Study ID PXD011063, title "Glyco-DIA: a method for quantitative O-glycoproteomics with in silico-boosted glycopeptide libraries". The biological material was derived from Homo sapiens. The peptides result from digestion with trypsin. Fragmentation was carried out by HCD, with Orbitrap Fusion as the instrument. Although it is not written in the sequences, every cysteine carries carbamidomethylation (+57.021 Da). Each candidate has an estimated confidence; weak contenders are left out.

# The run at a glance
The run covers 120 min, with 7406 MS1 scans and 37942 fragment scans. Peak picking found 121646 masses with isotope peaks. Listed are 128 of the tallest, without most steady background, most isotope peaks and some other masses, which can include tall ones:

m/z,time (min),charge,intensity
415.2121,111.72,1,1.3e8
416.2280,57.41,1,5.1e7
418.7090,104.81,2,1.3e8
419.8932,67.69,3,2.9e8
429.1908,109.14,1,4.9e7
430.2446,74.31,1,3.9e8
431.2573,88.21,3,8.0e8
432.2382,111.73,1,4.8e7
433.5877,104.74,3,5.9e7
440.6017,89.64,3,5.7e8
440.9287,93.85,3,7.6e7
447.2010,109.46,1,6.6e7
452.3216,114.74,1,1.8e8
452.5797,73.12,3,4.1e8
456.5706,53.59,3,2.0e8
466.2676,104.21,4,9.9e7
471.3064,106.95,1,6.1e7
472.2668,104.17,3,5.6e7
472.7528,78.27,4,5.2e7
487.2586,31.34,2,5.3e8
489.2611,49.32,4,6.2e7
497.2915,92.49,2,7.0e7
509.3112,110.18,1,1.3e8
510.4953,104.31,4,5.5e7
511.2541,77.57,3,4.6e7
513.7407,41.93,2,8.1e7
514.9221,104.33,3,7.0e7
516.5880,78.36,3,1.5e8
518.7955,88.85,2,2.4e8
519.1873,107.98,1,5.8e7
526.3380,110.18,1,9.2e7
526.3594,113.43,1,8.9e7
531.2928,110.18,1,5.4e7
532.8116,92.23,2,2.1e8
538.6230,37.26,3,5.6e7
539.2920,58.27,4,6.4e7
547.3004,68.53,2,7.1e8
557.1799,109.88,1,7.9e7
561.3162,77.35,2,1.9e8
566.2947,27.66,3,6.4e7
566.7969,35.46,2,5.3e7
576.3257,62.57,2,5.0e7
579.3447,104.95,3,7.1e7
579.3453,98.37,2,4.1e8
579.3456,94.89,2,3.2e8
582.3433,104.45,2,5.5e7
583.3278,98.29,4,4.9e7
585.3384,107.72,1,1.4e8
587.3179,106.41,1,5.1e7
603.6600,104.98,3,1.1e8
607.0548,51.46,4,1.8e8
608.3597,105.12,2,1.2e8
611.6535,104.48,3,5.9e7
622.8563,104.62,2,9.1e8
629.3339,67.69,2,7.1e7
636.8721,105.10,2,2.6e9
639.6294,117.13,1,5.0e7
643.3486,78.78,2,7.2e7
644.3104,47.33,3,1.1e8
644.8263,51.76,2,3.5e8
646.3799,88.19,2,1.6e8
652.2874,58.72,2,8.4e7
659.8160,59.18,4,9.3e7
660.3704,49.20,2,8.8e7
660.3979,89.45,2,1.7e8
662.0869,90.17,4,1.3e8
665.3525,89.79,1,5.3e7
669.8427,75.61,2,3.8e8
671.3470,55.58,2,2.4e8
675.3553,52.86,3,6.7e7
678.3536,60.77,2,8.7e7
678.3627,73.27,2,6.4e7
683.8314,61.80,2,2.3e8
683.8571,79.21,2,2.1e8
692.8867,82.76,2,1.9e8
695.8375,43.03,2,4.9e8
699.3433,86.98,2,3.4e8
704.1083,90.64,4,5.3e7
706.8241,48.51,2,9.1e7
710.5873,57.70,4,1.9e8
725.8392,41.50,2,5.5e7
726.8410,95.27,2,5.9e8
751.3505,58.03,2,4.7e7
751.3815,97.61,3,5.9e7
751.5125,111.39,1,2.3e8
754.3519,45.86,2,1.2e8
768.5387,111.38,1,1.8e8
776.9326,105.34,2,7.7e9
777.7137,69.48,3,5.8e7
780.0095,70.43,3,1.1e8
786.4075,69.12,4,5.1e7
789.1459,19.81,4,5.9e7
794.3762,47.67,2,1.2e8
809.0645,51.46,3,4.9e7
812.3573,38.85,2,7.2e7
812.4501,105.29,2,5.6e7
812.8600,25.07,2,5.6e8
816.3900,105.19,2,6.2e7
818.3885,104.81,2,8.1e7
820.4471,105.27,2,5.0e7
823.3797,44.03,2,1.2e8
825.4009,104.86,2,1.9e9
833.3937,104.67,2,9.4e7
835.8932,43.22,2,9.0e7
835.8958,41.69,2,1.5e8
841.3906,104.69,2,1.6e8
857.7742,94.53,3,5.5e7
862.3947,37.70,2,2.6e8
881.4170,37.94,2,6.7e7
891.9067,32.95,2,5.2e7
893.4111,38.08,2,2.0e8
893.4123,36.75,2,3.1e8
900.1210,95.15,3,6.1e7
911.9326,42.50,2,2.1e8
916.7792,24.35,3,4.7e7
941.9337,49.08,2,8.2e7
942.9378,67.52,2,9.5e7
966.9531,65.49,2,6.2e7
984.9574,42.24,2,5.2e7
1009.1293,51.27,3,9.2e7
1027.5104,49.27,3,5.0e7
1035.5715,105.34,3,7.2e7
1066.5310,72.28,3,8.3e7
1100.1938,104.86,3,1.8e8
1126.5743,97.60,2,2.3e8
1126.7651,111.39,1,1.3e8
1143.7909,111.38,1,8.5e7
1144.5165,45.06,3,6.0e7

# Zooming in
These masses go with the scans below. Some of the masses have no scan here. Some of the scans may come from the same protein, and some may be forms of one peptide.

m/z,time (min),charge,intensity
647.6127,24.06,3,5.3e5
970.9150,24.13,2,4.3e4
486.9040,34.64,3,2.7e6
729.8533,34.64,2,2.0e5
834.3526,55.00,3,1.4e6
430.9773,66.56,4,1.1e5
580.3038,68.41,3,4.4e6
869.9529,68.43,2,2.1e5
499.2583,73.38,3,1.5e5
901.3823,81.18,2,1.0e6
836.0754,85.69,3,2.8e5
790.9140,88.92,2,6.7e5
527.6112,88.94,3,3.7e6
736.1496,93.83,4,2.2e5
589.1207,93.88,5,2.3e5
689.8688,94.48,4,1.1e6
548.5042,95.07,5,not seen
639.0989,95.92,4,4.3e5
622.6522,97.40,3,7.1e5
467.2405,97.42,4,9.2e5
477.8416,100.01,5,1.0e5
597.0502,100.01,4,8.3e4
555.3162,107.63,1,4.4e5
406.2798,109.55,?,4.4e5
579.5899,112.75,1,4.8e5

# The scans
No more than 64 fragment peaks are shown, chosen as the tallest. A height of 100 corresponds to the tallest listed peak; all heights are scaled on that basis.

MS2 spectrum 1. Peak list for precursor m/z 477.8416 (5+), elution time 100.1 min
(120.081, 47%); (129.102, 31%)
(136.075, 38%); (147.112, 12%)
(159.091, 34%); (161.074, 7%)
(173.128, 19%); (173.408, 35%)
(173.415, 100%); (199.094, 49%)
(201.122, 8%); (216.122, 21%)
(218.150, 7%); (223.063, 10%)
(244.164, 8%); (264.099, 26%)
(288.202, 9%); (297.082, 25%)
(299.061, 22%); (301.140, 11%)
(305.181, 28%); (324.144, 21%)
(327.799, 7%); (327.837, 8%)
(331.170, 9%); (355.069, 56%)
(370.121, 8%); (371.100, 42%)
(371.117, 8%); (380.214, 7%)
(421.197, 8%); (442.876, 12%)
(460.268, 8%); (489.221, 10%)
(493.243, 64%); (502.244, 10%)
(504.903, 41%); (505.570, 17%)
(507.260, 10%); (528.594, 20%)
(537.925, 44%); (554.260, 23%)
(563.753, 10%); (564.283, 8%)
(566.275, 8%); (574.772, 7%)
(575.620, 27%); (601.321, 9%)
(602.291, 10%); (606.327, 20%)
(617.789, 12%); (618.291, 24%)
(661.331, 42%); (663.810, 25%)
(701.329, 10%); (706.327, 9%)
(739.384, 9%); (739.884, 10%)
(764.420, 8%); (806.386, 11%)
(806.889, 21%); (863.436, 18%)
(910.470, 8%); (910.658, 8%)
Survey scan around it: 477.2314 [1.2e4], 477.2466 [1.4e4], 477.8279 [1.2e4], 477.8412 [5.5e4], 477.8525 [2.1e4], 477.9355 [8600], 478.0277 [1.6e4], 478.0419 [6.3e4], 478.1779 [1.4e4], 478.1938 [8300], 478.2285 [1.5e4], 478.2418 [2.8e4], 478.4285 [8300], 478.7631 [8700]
What it could be:
1) LSSESHHGGSPIHWVLPAGMSAK (probable)
Protein: YTH domain-containing protein 1 (YTHDC1, Q96MU7)
Matched peaks: 129.10 y1-H2O | 147.11 y1 | 159.09 imm W | 173.13 a2 | 201.12 b2 | 218.15 y2 | 305.18 y3 | 331.17 y7 2+ | 442.88 b13 3+ | 493.24 y5 | 504.90 b14 3+ | 537.93 b15 3+ | 564.28 y6 | 575.62 b16 3+ | 661.33 y7 | 663.81 b13 2+ | 806.39 b15 2+

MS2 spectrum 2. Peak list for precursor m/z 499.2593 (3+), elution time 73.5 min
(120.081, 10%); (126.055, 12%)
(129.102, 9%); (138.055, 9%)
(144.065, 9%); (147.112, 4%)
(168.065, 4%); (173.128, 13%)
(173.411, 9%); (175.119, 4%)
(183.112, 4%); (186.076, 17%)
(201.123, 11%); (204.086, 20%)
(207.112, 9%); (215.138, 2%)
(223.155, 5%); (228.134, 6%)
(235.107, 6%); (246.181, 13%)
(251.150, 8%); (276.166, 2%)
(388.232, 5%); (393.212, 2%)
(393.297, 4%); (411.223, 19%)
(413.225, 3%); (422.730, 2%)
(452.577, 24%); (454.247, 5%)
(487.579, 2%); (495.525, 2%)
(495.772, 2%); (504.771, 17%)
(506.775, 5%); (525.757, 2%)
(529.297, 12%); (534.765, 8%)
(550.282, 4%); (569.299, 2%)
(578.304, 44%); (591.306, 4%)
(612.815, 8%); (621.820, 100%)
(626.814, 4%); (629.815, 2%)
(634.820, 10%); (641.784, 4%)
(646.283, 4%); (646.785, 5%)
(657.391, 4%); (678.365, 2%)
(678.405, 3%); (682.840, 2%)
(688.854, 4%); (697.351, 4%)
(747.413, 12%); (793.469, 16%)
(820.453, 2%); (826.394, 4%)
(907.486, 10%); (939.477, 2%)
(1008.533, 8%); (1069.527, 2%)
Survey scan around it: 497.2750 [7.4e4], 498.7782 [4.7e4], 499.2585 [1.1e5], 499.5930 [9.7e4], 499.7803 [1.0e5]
What it could be:
1) LNSLEIEFHHTR (secure)
Protein: Ankyrin repeat domain-containing protein 26 (ANKRD26, Q9UPS8)
Matched peaks: 120.08 imm F | 175.12 y1 | 228.13 b2 | 276.17 y2 | 411.22 b4-NH3 | 413.23 y3 | 525.76 y8-H2O 2+ | 534.77 y8 2+ | 550.28 y4 | 591.31 y9 2+ | 634.82 y10 2+ | 682.84 y11-H2O 2+ | 697.35 y5 | 826.39 y6 | 939.48 y7

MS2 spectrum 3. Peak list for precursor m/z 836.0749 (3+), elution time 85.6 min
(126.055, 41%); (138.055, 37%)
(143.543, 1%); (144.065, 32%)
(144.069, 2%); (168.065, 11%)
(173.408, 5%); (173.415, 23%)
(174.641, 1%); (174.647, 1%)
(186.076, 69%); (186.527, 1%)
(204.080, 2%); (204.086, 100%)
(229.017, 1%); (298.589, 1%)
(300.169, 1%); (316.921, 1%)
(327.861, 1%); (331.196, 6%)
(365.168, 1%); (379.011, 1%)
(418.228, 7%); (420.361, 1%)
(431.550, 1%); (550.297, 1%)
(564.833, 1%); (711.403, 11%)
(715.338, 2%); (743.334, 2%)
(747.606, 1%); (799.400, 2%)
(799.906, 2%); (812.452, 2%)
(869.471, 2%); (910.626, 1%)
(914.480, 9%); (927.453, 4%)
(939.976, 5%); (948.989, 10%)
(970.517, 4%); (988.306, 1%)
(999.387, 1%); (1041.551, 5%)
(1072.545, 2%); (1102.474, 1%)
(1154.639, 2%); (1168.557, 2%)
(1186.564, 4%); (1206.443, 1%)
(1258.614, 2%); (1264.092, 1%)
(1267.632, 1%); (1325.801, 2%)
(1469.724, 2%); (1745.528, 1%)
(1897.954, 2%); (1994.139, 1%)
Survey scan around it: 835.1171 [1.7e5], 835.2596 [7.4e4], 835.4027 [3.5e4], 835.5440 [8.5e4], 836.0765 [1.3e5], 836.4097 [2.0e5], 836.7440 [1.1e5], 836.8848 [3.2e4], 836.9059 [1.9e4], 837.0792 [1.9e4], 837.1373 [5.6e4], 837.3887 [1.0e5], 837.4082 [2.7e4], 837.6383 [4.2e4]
What it could be:
1) LWQDAELATGTPPVSPSK with O-linked sugar of composition HexNAc3 (+609.238 Da) (unlocalised) (probable)
Protein: Brother of CDO (BOC, Q9BWV1)
Matched peaks: 138.06 oxonium HexNAc fragment | 144.07 oxonium HexNAc fragment | 168.07 oxonium HexNAc-2H2O | 186.08 oxonium HexNAc-H2O | 204.09 oxonium HexNAc | 300.17 b2 | 331.20 y3 | 418.23 y4 | 711.40 y7 | 715.34 a6 | 743.33 b6 | 799.40 y16 2+ | 799.91 y16 2+ iso1 | 812.45 y8 | 869.47 y9 | 927.45 b8 | 948.99 Y0 2+ | 970.52 y10 | 1041.55 y11 | 1154.64 y12 | 1168.56 b11-H2O | 1186.56 b11

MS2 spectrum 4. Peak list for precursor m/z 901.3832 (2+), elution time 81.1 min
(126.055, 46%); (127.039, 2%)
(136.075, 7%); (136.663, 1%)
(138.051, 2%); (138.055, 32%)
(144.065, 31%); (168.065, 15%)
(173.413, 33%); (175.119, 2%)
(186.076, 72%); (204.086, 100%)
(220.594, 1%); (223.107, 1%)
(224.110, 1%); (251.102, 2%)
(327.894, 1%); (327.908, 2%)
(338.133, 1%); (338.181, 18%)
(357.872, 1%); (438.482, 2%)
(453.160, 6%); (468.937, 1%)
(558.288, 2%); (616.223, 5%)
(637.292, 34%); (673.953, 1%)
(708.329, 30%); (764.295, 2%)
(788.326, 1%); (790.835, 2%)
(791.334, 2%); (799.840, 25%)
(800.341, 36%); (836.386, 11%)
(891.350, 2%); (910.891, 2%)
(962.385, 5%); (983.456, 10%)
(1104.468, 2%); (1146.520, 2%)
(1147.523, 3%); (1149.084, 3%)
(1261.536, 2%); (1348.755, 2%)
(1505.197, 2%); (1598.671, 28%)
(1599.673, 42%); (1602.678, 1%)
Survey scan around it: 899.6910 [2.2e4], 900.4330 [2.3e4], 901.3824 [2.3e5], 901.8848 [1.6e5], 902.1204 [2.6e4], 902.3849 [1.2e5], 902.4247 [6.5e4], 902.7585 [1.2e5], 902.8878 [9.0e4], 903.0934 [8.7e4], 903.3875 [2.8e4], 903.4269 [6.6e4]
What it could be:
1) YSSDYFQAPSDYR and O-linked sugar of composition HexNAc1 (+203.079 Da), position not fixed by the fragments (probable)
Protein: Galectin-3-binding protein (LGALS3BP, Q08380)
Matched peaks: 136.08 imm Y | 138.06 oxonium HexNAc fragment | 144.07 oxonium HexNAc fragment | 168.07 oxonium HexNAc-2H2O | 175.12 y1 | 186.08 oxonium HexNAc-H2O | 204.09 oxonium HexNAc | 223.11 a2 | 251.10 b2 | 338.13 b3 | 338.18 y2 | 453.16 b4 | 616.22 b5 | 637.29 y5 | 708.33 y6 | 799.84 Y0 2+ | 800.34 Y0 2+ iso1 | 836.39 y7 | 891.35 b7 | 962.39 b8 | 983.46 y8 | 1146.52 y9 | 1147.52 y9 iso1 | 1261.54 y10 | 1598.67 Y0 | 1599.67 Y0 iso1

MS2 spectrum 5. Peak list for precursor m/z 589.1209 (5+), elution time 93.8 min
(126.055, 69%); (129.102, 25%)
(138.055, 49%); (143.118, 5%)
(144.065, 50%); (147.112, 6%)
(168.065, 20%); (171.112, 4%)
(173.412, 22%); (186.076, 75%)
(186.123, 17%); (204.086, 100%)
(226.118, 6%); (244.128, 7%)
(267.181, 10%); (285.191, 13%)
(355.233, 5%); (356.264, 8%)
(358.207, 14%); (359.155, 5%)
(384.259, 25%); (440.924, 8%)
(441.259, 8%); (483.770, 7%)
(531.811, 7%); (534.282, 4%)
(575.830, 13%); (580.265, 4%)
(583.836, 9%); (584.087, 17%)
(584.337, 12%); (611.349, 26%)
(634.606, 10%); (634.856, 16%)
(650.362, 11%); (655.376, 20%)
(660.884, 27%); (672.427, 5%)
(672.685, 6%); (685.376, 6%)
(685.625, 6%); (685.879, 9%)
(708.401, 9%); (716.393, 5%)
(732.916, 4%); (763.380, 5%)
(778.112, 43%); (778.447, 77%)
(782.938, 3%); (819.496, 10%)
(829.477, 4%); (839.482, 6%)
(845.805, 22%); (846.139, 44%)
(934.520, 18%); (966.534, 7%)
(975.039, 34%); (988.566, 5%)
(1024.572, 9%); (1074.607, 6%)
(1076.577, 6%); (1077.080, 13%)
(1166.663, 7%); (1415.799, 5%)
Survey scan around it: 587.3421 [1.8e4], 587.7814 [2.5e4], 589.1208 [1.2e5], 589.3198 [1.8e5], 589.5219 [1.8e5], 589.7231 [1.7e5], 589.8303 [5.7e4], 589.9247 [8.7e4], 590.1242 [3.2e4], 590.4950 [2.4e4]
What it could be:
1) GKVVPLWHPAHLQTLPVTPNK, carrying O-linked sugar of composition HexNAc3 (+609.238 Da) at an undetermined site (probable)
Protein: Polypeptide N-acetylgalactosaminyltransferase 5 (GALNT5, Q7Z7M9)
Matched peaks: 129.10 y1-H2O | 138.06 oxonium HexNAc fragment | 144.07 oxonium HexNAc fragment | 147.11 y1 | 168.07 oxonium HexNAc-2H2O | 186.08 oxonium HexNAc-H2O | 186.12 b2 | 204.09 oxonium HexNAc | 244.13 y2-NH3 | 267.18 b3-H2O | 285.19 b3 | 356.26 a4 | 358.21 y3 | 384.26 b4 | 534.28 internal PLWH | 583.84 Y0 4+ | 584.09 Y0 4+ iso1 | 584.34 Y0 4+ iso2 | 634.61 Y1 4+ | 634.86 Y1 4+ iso1 | 650.36 y17 3+ | 655.38 y6 | 708.40 y13 2+ | 778.11 Y0 3+ | 778.45 Y0 3+ iso1 | 782.94 b14 2+ | 839.48 b15 2+ | 845.81 Y1 3+ | 846.14 Y1 3+ iso1 | 966.53 y17-NH3 2+ | 975.04 y17 2+ | 1024.57 y18 2+ | 1166.66 Y0 2+ | 1415.80 y13

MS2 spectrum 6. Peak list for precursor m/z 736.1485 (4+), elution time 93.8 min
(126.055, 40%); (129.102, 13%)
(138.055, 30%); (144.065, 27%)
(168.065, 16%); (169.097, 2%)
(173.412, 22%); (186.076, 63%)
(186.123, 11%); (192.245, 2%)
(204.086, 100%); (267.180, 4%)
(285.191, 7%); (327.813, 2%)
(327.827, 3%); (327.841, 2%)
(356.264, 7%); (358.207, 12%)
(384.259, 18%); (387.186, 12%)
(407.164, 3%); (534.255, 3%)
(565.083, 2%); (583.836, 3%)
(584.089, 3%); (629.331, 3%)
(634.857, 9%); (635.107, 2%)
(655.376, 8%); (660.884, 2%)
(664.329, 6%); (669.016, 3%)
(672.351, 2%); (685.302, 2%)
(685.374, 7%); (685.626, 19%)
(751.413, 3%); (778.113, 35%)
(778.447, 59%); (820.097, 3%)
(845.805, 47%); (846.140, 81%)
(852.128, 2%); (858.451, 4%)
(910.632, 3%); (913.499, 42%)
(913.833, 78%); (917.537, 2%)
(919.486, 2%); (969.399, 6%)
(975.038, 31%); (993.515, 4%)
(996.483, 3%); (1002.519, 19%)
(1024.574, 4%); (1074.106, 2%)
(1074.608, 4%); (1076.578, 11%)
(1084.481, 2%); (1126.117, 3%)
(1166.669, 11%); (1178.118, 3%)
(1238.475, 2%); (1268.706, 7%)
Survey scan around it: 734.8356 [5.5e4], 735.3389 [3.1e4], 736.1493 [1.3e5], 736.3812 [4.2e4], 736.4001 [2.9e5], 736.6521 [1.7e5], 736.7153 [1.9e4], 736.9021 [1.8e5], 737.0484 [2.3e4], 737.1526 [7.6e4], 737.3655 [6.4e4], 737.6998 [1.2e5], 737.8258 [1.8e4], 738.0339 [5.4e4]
What it could be: no peptide assigned

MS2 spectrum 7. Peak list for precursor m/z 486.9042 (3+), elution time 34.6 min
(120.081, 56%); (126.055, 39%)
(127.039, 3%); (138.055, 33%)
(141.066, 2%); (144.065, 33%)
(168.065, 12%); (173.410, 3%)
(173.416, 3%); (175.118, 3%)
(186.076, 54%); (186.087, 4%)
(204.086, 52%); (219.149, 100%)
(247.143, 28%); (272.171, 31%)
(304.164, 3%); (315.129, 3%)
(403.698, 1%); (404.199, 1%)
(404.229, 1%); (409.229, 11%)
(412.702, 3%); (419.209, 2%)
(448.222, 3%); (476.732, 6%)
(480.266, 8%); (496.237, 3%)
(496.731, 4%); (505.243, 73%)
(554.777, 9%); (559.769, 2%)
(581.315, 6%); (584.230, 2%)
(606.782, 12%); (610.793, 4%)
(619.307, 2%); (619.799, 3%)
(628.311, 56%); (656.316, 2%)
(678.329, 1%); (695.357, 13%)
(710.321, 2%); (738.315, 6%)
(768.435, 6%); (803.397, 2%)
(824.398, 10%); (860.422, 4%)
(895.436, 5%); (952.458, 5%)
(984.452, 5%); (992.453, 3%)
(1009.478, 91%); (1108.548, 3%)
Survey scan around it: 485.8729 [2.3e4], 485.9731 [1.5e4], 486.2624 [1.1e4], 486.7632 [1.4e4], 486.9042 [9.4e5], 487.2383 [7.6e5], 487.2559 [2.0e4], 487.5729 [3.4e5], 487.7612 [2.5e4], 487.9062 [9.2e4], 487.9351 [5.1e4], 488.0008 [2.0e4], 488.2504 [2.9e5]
What it could be:
1) FVGGAENT(O-HexNAc1)AHPR (probable)
Protein: Insulin-like growth factor-binding protein 5 (IGFBP5, P24593)
Matched peaks: 120.08 imm F | 138.06 oxonium HexNAc fragment | 144.07 oxonium HexNAc fragment | 168.07 oxonium HexNAc-2H2O | 175.12 y1 | 186.08 oxonium HexNAc-H2O | 186.09 internal GGA | 204.09 oxonium HexNAc | 219.15 a2 | 247.14 b2 | 272.17 y2 | 304.16 b3 | 315.13 internal AEN | 403.70 y7-H2O 2+ | 404.20 y7-H2O 2+ iso1 | 409.23 y3 | 412.70 y7 2+ | 419.21 Y0 3+ | 448.22 y8 2+ | 476.73 y9 2+ | 480.27 y4 | 496.24 y10-H2O 2+ | 496.73 y10-NH3 2+ | 505.24 y10 2+ | 554.78 y11 2+ | 581.32 y5 | 628.31 Y0 2+ | 678.33 y6-NH3 | 695.36 y6 | 824.40 y7 | 895.44 y8 | 952.46 y9 | 984.45 b10 | 992.45 y10-NH3 | 1009.48 y10 | 1108.55 y11

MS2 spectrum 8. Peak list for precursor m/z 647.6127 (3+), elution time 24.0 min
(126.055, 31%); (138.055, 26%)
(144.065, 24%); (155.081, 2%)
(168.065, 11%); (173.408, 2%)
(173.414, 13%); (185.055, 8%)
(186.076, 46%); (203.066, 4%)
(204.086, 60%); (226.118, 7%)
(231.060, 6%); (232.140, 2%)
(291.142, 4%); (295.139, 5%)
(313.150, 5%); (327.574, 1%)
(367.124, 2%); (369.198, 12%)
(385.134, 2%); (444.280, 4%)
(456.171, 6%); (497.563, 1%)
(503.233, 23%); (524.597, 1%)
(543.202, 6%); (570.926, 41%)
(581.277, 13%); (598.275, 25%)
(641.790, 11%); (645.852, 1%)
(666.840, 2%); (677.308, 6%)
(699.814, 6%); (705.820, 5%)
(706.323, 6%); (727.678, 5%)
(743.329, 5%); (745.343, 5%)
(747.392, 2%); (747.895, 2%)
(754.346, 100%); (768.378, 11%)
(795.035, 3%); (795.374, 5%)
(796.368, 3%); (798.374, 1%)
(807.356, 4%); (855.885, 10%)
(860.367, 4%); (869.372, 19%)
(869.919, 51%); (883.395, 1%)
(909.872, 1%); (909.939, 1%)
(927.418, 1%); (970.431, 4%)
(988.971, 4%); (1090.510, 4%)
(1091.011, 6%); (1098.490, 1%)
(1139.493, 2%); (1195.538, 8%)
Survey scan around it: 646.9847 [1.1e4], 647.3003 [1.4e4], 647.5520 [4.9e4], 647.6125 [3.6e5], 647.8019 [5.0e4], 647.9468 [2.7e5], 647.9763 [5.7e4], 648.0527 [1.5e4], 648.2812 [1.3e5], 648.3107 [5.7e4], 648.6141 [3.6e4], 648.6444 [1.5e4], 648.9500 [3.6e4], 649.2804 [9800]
What it could be:
1) DDPGASPQSSSQPDHGR, carrying O-linked sugar of composition HexNAc1 (+203.079 Da) at an undetermined site (probable)
Protein: Brother of CDO (BOC, Q9BWV1)
Matched peaks: 138.06 oxonium HexNAc fragment | 144.07 oxonium HexNAc fragment | 155.08 internal PG | 168.07 oxonium HexNAc-2H2O | 186.08 oxonium HexNAc-H2O | 203.07 a2 | 204.09 oxonium HexNAc | 226.12 internal PQ | 231.06 b2 | 232.14 y2 | 291.14 y5 2+ | 295.14 internal SPQ-H2O | 313.15 internal SPQ | 367.12 b4-H2O | 369.20 y3 | 385.13 b4 | 456.17 b5 | 503.23 y15 3+ | 543.20 b6 | 581.28 y5 | 598.28 y11 2+ | 641.79 y12 2+ | 677.31 y13 2+ | 705.82 y14 2+ | 706.32 y14 2+ iso1 | 745.34 y15-H2O 2+ | 754.35 y15 2+ | 796.37 y7 | 869.37 Y0 2+ | 883.40 y8 | 970.43 y9 | 1098.49 y10 | 1195.54 y11

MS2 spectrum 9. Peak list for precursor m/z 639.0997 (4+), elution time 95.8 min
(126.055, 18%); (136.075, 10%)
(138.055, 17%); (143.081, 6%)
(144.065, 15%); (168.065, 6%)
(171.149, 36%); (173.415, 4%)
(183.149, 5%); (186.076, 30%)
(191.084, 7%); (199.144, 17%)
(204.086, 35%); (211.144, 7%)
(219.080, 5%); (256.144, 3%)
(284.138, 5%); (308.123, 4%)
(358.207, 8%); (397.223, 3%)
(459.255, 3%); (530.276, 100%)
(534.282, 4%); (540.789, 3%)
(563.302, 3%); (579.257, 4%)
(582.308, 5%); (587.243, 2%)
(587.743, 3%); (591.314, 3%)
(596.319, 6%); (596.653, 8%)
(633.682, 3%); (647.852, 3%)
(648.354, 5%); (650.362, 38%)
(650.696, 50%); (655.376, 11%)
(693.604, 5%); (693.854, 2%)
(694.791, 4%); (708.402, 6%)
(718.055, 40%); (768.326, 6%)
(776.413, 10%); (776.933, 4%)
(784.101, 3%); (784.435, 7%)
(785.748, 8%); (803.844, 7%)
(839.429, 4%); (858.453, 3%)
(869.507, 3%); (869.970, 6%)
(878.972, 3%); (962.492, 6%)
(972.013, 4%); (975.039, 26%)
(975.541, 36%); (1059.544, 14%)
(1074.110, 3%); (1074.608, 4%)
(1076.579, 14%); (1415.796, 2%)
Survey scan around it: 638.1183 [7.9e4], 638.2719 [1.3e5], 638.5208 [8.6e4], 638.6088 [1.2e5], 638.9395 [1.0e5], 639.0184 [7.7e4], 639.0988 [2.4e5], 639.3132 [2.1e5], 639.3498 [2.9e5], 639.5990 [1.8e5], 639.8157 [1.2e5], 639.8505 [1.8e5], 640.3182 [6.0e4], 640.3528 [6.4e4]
What it could be:
1) VVPLWHPAHLQTLPVTPNK and O-linked sugar of composition HexNAc2 (+406.159 Da), position not fixed by the fragments (probable)
Protein: Polypeptide N-acetylgalactosaminyltransferase 5 (GALNT5, Q7Z7M9)
Matched peaks: 138.06 oxonium HexNAc fragment | 144.07 oxonium HexNAc fragment | 168.07 oxonium HexNAc-2H2O | 171.15 a2 | 186.08 oxonium HexNAc-H2O | 199.14 b2 | 204.09 oxonium HexNAc | 358.21 y3 | 397.22 internal PLW | 459.26 y4 | 534.28 internal PLWH | 650.36 y17 3+ | 650.70 y17 3+ iso1 | 655.38 y6 | 708.40 y13 2+ | 776.93 y14 2+ | 784.10 Y1 3+ | 784.44 Y1 3+ iso1 | 869.51 y8 | 869.97 y15 2+ | 975.04 y17 2+ | 975.54 y17 2+ iso1 | 1074.11 Y0 2+ | 1074.61 Y0 2+ iso1 | 1415.80 y13

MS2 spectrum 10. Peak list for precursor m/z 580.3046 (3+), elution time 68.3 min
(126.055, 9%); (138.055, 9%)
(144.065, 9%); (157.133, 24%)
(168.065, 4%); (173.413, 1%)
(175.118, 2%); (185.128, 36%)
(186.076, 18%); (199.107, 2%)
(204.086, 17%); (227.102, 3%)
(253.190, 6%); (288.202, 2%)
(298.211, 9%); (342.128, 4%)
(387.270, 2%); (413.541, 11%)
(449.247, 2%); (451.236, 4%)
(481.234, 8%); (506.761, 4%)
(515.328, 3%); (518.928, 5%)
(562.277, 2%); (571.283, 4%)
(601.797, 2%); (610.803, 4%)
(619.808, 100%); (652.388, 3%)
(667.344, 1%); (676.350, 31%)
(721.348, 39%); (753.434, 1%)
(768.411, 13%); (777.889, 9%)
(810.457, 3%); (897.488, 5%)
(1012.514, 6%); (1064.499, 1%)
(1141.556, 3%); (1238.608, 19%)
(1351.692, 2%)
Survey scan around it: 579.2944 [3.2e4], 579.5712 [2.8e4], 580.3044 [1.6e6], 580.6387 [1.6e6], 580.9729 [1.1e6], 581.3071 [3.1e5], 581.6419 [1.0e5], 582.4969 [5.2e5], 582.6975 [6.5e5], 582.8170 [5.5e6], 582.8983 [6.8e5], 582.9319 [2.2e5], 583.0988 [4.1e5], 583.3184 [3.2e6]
What it could be:
1) ALLPEDSGTHQVLR with O-linked sugar of composition HexNAc1 (+203.079 Da) (unlocalised) (probable)
Protein: Polypeptide N-acetylgalactosaminyltransferase 5 (GALNT5, Q7Z7M9)
Matched peaks: 138.06 oxonium HexNAc fragment | 144.07 oxonium HexNAc fragment | 157.13 a2 | 168.07 oxonium HexNAc-2H2O | 175.12 y1 | 185.13 b2 | 186.08 oxonium HexNAc-H2O | 199.11 internal PE-CO | 204.09 oxonium HexNAc | 227.10 internal PE | 288.20 y2 | 298.21 b3 | 342.13 internal PED | 387.27 y3 | 413.54 y11 3+ | 449.25 y8 2+ | 451.24 y12 3+ | 506.76 y9 2+ | 515.33 y4 | 562.28 y10-H2O 2+ | 571.28 y10 2+ | 610.80 y11-H2O 2+ | 619.81 y11 2+ | 652.39 y5 | 667.34 y12-H2O 2+ | 676.35 y12 2+ | 753.43 y6 | 768.41 Y0 2+ | 810.46 y7 | 897.49 y8 | 1012.51 y9 | 1141.56 y10 | 1238.61 y11 | 1351.69 y12

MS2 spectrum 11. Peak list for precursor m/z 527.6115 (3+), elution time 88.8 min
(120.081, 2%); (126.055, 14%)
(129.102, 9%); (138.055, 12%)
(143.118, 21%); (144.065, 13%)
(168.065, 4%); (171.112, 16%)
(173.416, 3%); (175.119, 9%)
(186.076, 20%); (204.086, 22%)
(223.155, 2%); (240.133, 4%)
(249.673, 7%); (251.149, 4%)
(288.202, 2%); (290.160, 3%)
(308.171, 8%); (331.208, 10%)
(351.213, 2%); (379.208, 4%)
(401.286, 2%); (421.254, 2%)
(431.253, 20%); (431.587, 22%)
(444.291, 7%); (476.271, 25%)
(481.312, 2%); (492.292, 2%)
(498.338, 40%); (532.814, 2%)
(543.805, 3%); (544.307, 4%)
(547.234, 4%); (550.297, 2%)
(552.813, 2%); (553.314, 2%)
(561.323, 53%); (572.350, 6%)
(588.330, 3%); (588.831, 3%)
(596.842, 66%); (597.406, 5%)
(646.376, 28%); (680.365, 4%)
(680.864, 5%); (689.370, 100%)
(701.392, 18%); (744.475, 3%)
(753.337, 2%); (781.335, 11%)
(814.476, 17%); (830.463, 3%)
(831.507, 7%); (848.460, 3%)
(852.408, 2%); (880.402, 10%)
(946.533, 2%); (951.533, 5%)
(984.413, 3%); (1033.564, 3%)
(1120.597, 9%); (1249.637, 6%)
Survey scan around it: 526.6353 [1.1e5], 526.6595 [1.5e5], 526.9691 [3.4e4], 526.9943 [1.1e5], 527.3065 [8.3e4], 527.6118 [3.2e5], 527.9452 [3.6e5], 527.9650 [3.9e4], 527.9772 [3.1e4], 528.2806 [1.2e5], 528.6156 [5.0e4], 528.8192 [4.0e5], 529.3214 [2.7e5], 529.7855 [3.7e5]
What it could be:
1) KESSDSFVPLLR with O-linked sugar of composition HexNAc1 (+203.079 Da) (unlocalised) (probable)
Protein: Polypeptide N-acetylgalactosaminyltransferase 12 (GALNT12, Q8IXK2)
Matched peaks: 120.08 imm F | 138.06 oxonium HexNAc fragment | 144.07 oxonium HexNAc fragment | 168.07 oxonium HexNAc-2H2O | 175.12 y1 | 186.08 oxonium HexNAc-H2O | 204.09 oxonium HexNAc | 240.13 b2-H2O | 249.67 y4 2+ | 288.20 y2 | 401.29 y3 | 481.31 y4-NH3 | 498.34 y4 | 547.23 b5 | 597.41 y5 | 689.37 Y0 2+ | 744.48 y6 | 753.34 a7 | 781.34 b7 | 814.48 y7-NH3 | 831.51 y7 | 852.41 a8 | 880.40 b8 | 946.53 y8 | 1033.56 y9 | 1120.60 y10 | 1249.64 y11

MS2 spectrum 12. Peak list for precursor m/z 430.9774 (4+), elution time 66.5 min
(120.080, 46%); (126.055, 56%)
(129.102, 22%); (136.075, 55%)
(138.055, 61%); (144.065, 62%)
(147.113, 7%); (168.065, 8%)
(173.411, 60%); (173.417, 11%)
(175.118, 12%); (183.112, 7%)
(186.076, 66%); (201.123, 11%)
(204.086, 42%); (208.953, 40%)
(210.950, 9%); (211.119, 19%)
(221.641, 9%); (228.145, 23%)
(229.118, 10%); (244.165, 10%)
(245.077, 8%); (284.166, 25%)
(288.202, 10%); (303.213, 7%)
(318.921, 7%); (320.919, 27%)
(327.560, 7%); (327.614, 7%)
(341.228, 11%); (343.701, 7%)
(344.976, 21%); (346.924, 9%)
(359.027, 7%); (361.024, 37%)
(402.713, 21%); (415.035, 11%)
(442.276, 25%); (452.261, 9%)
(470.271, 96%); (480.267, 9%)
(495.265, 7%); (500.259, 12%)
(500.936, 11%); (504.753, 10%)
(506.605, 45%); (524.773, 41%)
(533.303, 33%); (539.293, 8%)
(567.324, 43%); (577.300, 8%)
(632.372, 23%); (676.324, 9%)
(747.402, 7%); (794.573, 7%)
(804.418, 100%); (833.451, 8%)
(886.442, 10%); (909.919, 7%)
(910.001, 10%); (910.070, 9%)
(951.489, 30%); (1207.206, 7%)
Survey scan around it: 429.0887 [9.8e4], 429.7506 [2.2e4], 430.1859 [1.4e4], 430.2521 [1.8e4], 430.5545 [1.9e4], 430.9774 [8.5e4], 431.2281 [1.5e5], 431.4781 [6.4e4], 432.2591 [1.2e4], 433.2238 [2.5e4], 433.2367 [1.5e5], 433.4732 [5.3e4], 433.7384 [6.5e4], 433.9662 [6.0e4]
What it could be:
1) ARLEPFGDVT(O-HexNAc1)ERK (probable)
Protein: Polypeptide N-acetylgalactosaminyltransferase 12 (GALNT12, Q8IXK2)
Matched peaks: 120.08 imm F | 129.10 y1-H2O | 138.06 oxonium HexNAc fragment | 144.07 oxonium HexNAc fragment | 147.11 y1 | 168.07 oxonium HexNAc-2H2O | 183.11 internal VT-H2O | 186.08 oxonium HexNAc-H2O | 201.12 internal VT | 204.09 oxonium HexNAc | 211.12 b2-NH3 | 228.15 b2 | 284.17 b5 2+ | 303.21 y2 | 341.23 b3 | 402.71 y7 2+ | 442.28 a4 | 452.26 b4-H2O | 470.27 b4 | 506.61 Y0 3+ | 524.77 y9 2+ | 533.30 y4 | 567.32 b5 | 632.37 y5 | 747.40 y6 | 804.42 y7 | 886.44 b8 | 951.49 y8

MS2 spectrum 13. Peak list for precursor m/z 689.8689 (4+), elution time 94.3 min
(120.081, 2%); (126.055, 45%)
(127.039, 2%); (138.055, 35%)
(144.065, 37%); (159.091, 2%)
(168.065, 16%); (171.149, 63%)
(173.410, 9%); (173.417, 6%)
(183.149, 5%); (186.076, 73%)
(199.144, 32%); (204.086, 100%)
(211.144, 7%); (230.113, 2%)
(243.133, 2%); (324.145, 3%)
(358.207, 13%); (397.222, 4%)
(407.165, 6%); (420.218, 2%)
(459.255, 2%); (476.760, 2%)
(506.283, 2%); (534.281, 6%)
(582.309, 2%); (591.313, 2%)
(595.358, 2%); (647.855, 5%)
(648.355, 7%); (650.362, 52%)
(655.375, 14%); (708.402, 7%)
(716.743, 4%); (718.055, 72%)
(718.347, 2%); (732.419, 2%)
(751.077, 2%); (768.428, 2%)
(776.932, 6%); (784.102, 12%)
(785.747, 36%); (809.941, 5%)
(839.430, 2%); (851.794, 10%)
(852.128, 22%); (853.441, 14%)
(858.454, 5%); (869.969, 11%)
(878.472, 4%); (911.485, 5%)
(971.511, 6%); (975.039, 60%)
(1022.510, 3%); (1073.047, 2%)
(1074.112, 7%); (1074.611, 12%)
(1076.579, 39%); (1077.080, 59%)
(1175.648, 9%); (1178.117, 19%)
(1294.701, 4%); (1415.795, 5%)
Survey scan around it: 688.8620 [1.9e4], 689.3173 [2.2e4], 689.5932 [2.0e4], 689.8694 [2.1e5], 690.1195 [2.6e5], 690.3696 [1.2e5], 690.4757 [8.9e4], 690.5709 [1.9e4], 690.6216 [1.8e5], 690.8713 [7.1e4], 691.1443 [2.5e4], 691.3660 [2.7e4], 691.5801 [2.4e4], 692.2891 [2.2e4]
What it could be: unknown

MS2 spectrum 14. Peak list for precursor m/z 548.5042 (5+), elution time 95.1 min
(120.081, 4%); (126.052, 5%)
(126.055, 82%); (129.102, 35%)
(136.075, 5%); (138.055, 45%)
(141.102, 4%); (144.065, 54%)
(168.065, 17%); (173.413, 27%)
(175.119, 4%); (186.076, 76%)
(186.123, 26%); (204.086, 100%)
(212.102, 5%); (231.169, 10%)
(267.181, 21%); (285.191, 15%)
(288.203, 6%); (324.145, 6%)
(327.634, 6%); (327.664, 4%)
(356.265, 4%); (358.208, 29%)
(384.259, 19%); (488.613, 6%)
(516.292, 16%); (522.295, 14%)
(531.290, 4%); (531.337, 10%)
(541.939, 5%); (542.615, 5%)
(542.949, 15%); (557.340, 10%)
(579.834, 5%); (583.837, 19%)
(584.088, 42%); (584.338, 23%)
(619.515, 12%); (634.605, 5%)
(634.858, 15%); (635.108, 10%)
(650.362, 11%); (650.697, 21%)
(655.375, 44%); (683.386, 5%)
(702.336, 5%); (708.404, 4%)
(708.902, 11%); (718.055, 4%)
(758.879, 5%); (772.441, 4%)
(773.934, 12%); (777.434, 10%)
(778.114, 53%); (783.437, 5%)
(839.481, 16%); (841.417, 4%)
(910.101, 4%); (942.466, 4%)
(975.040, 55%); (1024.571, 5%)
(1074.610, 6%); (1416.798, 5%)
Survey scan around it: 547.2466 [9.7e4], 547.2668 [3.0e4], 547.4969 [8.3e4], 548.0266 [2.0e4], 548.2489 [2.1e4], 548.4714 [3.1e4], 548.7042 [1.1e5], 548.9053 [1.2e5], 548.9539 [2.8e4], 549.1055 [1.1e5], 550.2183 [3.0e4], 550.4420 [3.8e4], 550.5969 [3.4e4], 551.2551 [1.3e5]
What it could be:
1) GKVVPLWHPAHLQTLPVTPNK + O-linked sugar of composition HexNAc2 (+406.159 Da) (site open) (probable)
Protein: Polypeptide N-acetylgalactosaminyltransferase 5 (GALNT5, Q7Z7M9)
Matched peaks: 129.10 y1-H2O | 138.06 oxonium HexNAc fragment | 144.07 oxonium HexNAc fragment | 168.07 oxonium HexNAc-2H2O | 186.08 oxonium HexNAc-H2O | 186.12 b2 | 204.09 oxonium HexNAc | 212.10 internal PN | 267.18 b3-H2O | 285.19 b3 | 324.15 internal WH | 356.27 a4 | 358.21 y3 | 384.26 b4 | 488.61 b13 3+ | 522.30 b14 3+ | 583.84 Y0 4+ | 584.09 Y0 4+ iso1 | 584.34 Y0 4+ iso2 | 634.61 Y1 4+ | 634.86 Y1 4+ iso1 | 635.11 Y1 4+ iso2 | 650.36 y17 3+ | 650.70 y17 3+ iso1 | 655.38 y6 | 683.39 y18 3+ | 708.40 y13 2+ | 773.93 b14-H2O 2+ | 778.11 Y0 3+ | 839.48 b15 2+ | 975.04 y17 2+ | 1024.57 y18 2+

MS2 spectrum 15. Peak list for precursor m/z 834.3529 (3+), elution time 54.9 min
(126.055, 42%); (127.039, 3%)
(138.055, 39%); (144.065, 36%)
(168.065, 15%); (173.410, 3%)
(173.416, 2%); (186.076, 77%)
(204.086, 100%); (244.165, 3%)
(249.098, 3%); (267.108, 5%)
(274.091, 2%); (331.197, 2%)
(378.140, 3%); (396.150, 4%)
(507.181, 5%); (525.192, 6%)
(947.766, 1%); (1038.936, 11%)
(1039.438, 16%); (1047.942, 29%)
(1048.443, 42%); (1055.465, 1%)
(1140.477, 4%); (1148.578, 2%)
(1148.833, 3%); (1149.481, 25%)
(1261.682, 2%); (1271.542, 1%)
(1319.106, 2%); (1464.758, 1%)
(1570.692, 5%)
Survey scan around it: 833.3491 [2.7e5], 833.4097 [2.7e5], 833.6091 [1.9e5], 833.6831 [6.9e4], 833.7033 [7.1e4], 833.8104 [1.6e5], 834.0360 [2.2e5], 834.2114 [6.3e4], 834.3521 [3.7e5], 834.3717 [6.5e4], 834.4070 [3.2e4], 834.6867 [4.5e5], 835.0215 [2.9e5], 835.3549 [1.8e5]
What it could be:
1) EHEEPTTSEMAEETYSPK plus O-linked sugar of composition HexNAc2 (+406.159 Da), site not determined (probable)
Protein: Insulin-like growth factor-binding protein 5 (IGFBP5, P24593)
Matched peaks: 138.06 oxonium HexNAc fragment | 144.07 oxonium HexNAc fragment | 168.07 oxonium HexNAc-2H2O | 186.08 oxonium HexNAc-H2O | 204.09 oxonium HexNAc | 244.17 y2 | 249.10 b2-H2O | 267.11 b2 | 331.20 y3 | 378.14 b3-H2O | 396.15 b3 | 507.18 b4-H2O | 525.19 b4 | 1047.94 Y0 2+ | 1048.44 Y0 2+ iso1 | 1055.47 y9 | 1149.48 Y1 2+ | 1271.54 y11 | 1570.69 y14

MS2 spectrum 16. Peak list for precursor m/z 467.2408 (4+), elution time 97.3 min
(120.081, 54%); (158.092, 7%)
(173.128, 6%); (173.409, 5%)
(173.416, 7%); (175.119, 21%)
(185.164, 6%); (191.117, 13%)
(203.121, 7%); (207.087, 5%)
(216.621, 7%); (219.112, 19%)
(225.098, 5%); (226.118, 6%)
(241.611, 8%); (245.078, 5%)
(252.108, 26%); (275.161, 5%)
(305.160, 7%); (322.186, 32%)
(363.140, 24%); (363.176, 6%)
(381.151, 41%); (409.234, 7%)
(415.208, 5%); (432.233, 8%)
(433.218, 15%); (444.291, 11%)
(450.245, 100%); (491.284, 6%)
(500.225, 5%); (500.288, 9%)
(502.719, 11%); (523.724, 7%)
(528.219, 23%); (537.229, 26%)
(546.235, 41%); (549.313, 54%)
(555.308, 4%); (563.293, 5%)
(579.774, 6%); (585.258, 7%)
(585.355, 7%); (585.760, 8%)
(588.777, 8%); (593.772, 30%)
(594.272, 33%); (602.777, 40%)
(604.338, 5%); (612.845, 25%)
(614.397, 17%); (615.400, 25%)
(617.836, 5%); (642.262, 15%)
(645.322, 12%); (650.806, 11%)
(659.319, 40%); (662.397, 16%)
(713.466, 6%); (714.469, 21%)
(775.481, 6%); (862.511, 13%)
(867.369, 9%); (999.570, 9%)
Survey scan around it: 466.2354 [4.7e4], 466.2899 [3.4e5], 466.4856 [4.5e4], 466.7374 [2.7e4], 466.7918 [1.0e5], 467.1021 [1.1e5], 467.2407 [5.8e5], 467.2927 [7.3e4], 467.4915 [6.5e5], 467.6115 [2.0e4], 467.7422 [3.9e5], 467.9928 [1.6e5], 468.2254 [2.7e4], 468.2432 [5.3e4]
What it could be:
1) HNEFNPQHSLLVQFR (secure)
Protein: Mothers against decapentaplegic homolog 5 (SMAD5, Q99717)
Matched peaks: 120.08 imm F | 158.09 y1-NH3 | 175.12 y1 | 207.09 internal HS-H2O | 225.10 internal HS | 226.12 internal PQ | 252.11 b2 | 275.16 y4 2+ | 305.16 y2-NH3 | 322.19 y2 | 363.14 b3-H2O | 363.18 internal PQH | 381.15 b3 | 432.23 y3-H2O | 433.22 y3-NH3 | 450.25 y3 | 491.28 y8-H2O 2+ | 500.23 a4 | 500.29 y8 2+ | 502.72 b8 2+ | 528.22 b4 | 537.23 b9-H2O 2+ | 546.24 b9 2+ | 549.31 y4 | 555.31 y9-H2O 2+ | 563.29 internal PQHSL | 593.77 b10-H2O 2+ | 594.27 b10-H2O 2+ iso1 | 602.78 b10 2+ | 612.85 y10 2+ | 642.26 b5 | 650.81 b11-NH3 2+ | 659.32 b11 2+ | 662.40 y5 | 775.48 y6 | 862.51 y7 | 867.37 b7 | 999.57 y8

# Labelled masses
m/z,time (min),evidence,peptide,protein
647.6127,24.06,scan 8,DDPGASPQSSSQPDHGR with O-linked sugar of composition HexNAc1 (+203.079 Da); the site is not settled,BOC
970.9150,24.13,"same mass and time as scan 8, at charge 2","DDPGASPQSSSQPDHGR plus O-linked sugar of composition HexNAc1 (+203.079 Da), site not determined",BOC
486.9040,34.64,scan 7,FVGGAENT(O-HexNAc1)AHPR,IGFBP5
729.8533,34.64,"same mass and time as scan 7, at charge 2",FVGGAENT(O-HexNAc1)AHPR,IGFBP5
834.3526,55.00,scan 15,EHEEPTTSEMAEETYSPK with O-linked sugar of composition HexNAc2 (+406.159 Da); the site is not settled,IGFBP5
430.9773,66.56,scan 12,ARLEPFGDVT(O-HexNAc1)ERK,GALNT12
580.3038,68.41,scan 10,"ALLPEDSGTHQVLR and O-linked sugar of composition HexNAc1 (+203.079 Da), position not fixed by the fragments",GALNT5
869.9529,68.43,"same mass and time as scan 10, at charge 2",ALLPEDSGTHQVLR + O-linked sugar of composition HexNAc1 (+203.079 Da) (site open),GALNT5
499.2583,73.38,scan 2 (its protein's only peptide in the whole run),LNSLEIEFHHTR,ANKRD26 (rests on one peptide)
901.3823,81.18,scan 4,"YSSDYFQAPSDYR plus O-linked sugar of composition HexNAc1 (+203.079 Da), site not determined",LGALS3BP
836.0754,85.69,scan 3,LWQDAELATGTPPVSPSK with O-linked sugar of composition HexNAc3 (+609.238 Da); the site is not settled,BOC
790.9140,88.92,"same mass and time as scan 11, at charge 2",KESSDSFVPLLR + O-linked sugar of composition HexNAc1 (+203.079 Da) (site open),GALNT12
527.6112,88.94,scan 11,"KESSDSFVPLLR and O-linked sugar of composition HexNAc1 (+203.079 Da), position not fixed by the fragments",GALNT12
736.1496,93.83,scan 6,no label,-
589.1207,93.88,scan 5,GKVVPLWHPAHLQTLPVTPNK with O-linked sugar of composition HexNAc3 (+609.238 Da) (unlocalised),GALNT5
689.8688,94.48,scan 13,no label,-
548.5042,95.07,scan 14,GKVVPLWHPAHLQTLPVTPNK with O-linked sugar of composition HexNAc2 (+406.159 Da) (unlocalised),GALNT5
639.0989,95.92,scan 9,"VVPLWHPAHLQTLPVTPNK, carrying O-linked sugar of composition HexNAc2 (+406.159 Da) at an undetermined site",GALNT5
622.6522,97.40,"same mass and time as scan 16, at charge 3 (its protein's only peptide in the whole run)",HNEFNPQHSLLVQFR,SMAD5 (rests on one peptide)
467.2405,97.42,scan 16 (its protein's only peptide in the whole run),HNEFNPQHSLLVQFR,SMAD5 (rests on one peptide)
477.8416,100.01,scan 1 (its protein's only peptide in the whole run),LSSESHHGGSPIHWVLPAGMSAK,YTHDC1 (rests on one peptide)
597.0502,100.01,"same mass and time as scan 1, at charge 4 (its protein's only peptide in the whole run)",LSSESHHGGSPIHWVLPAGMSAK,YTHDC1 (rests on one peptide)
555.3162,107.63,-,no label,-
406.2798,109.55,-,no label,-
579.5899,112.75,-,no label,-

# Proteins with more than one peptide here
- Scans 3 and 8: 2 peptides of Brother of CDO (BOC, Q9BWV1). These scans cover residues 417-434 and 586-602 of its 1114 residues.
- Scans 5, 9, 10 and 14: 3 peptides of Polypeptide N-acetylgalactosaminyltransferase 5 (GALNT5, Q7Z7M9). These scans cover residues 121-141 and 412-425 of its 940 residues.
- Scans 7 and 15: 2 peptides of Insulin-like growth factor-binding protein 5 (IGFBP5, P24593). These scans cover residues 118-135 and 165-176 of its 272 residues.
- Scans 11 and 12: 2 peptides of Polypeptide N-acetylgalactosaminyltransferase 12 (GALNT12, Q8IXK2). These scans cover residues 402-414 and 553-564 of its 581 residues.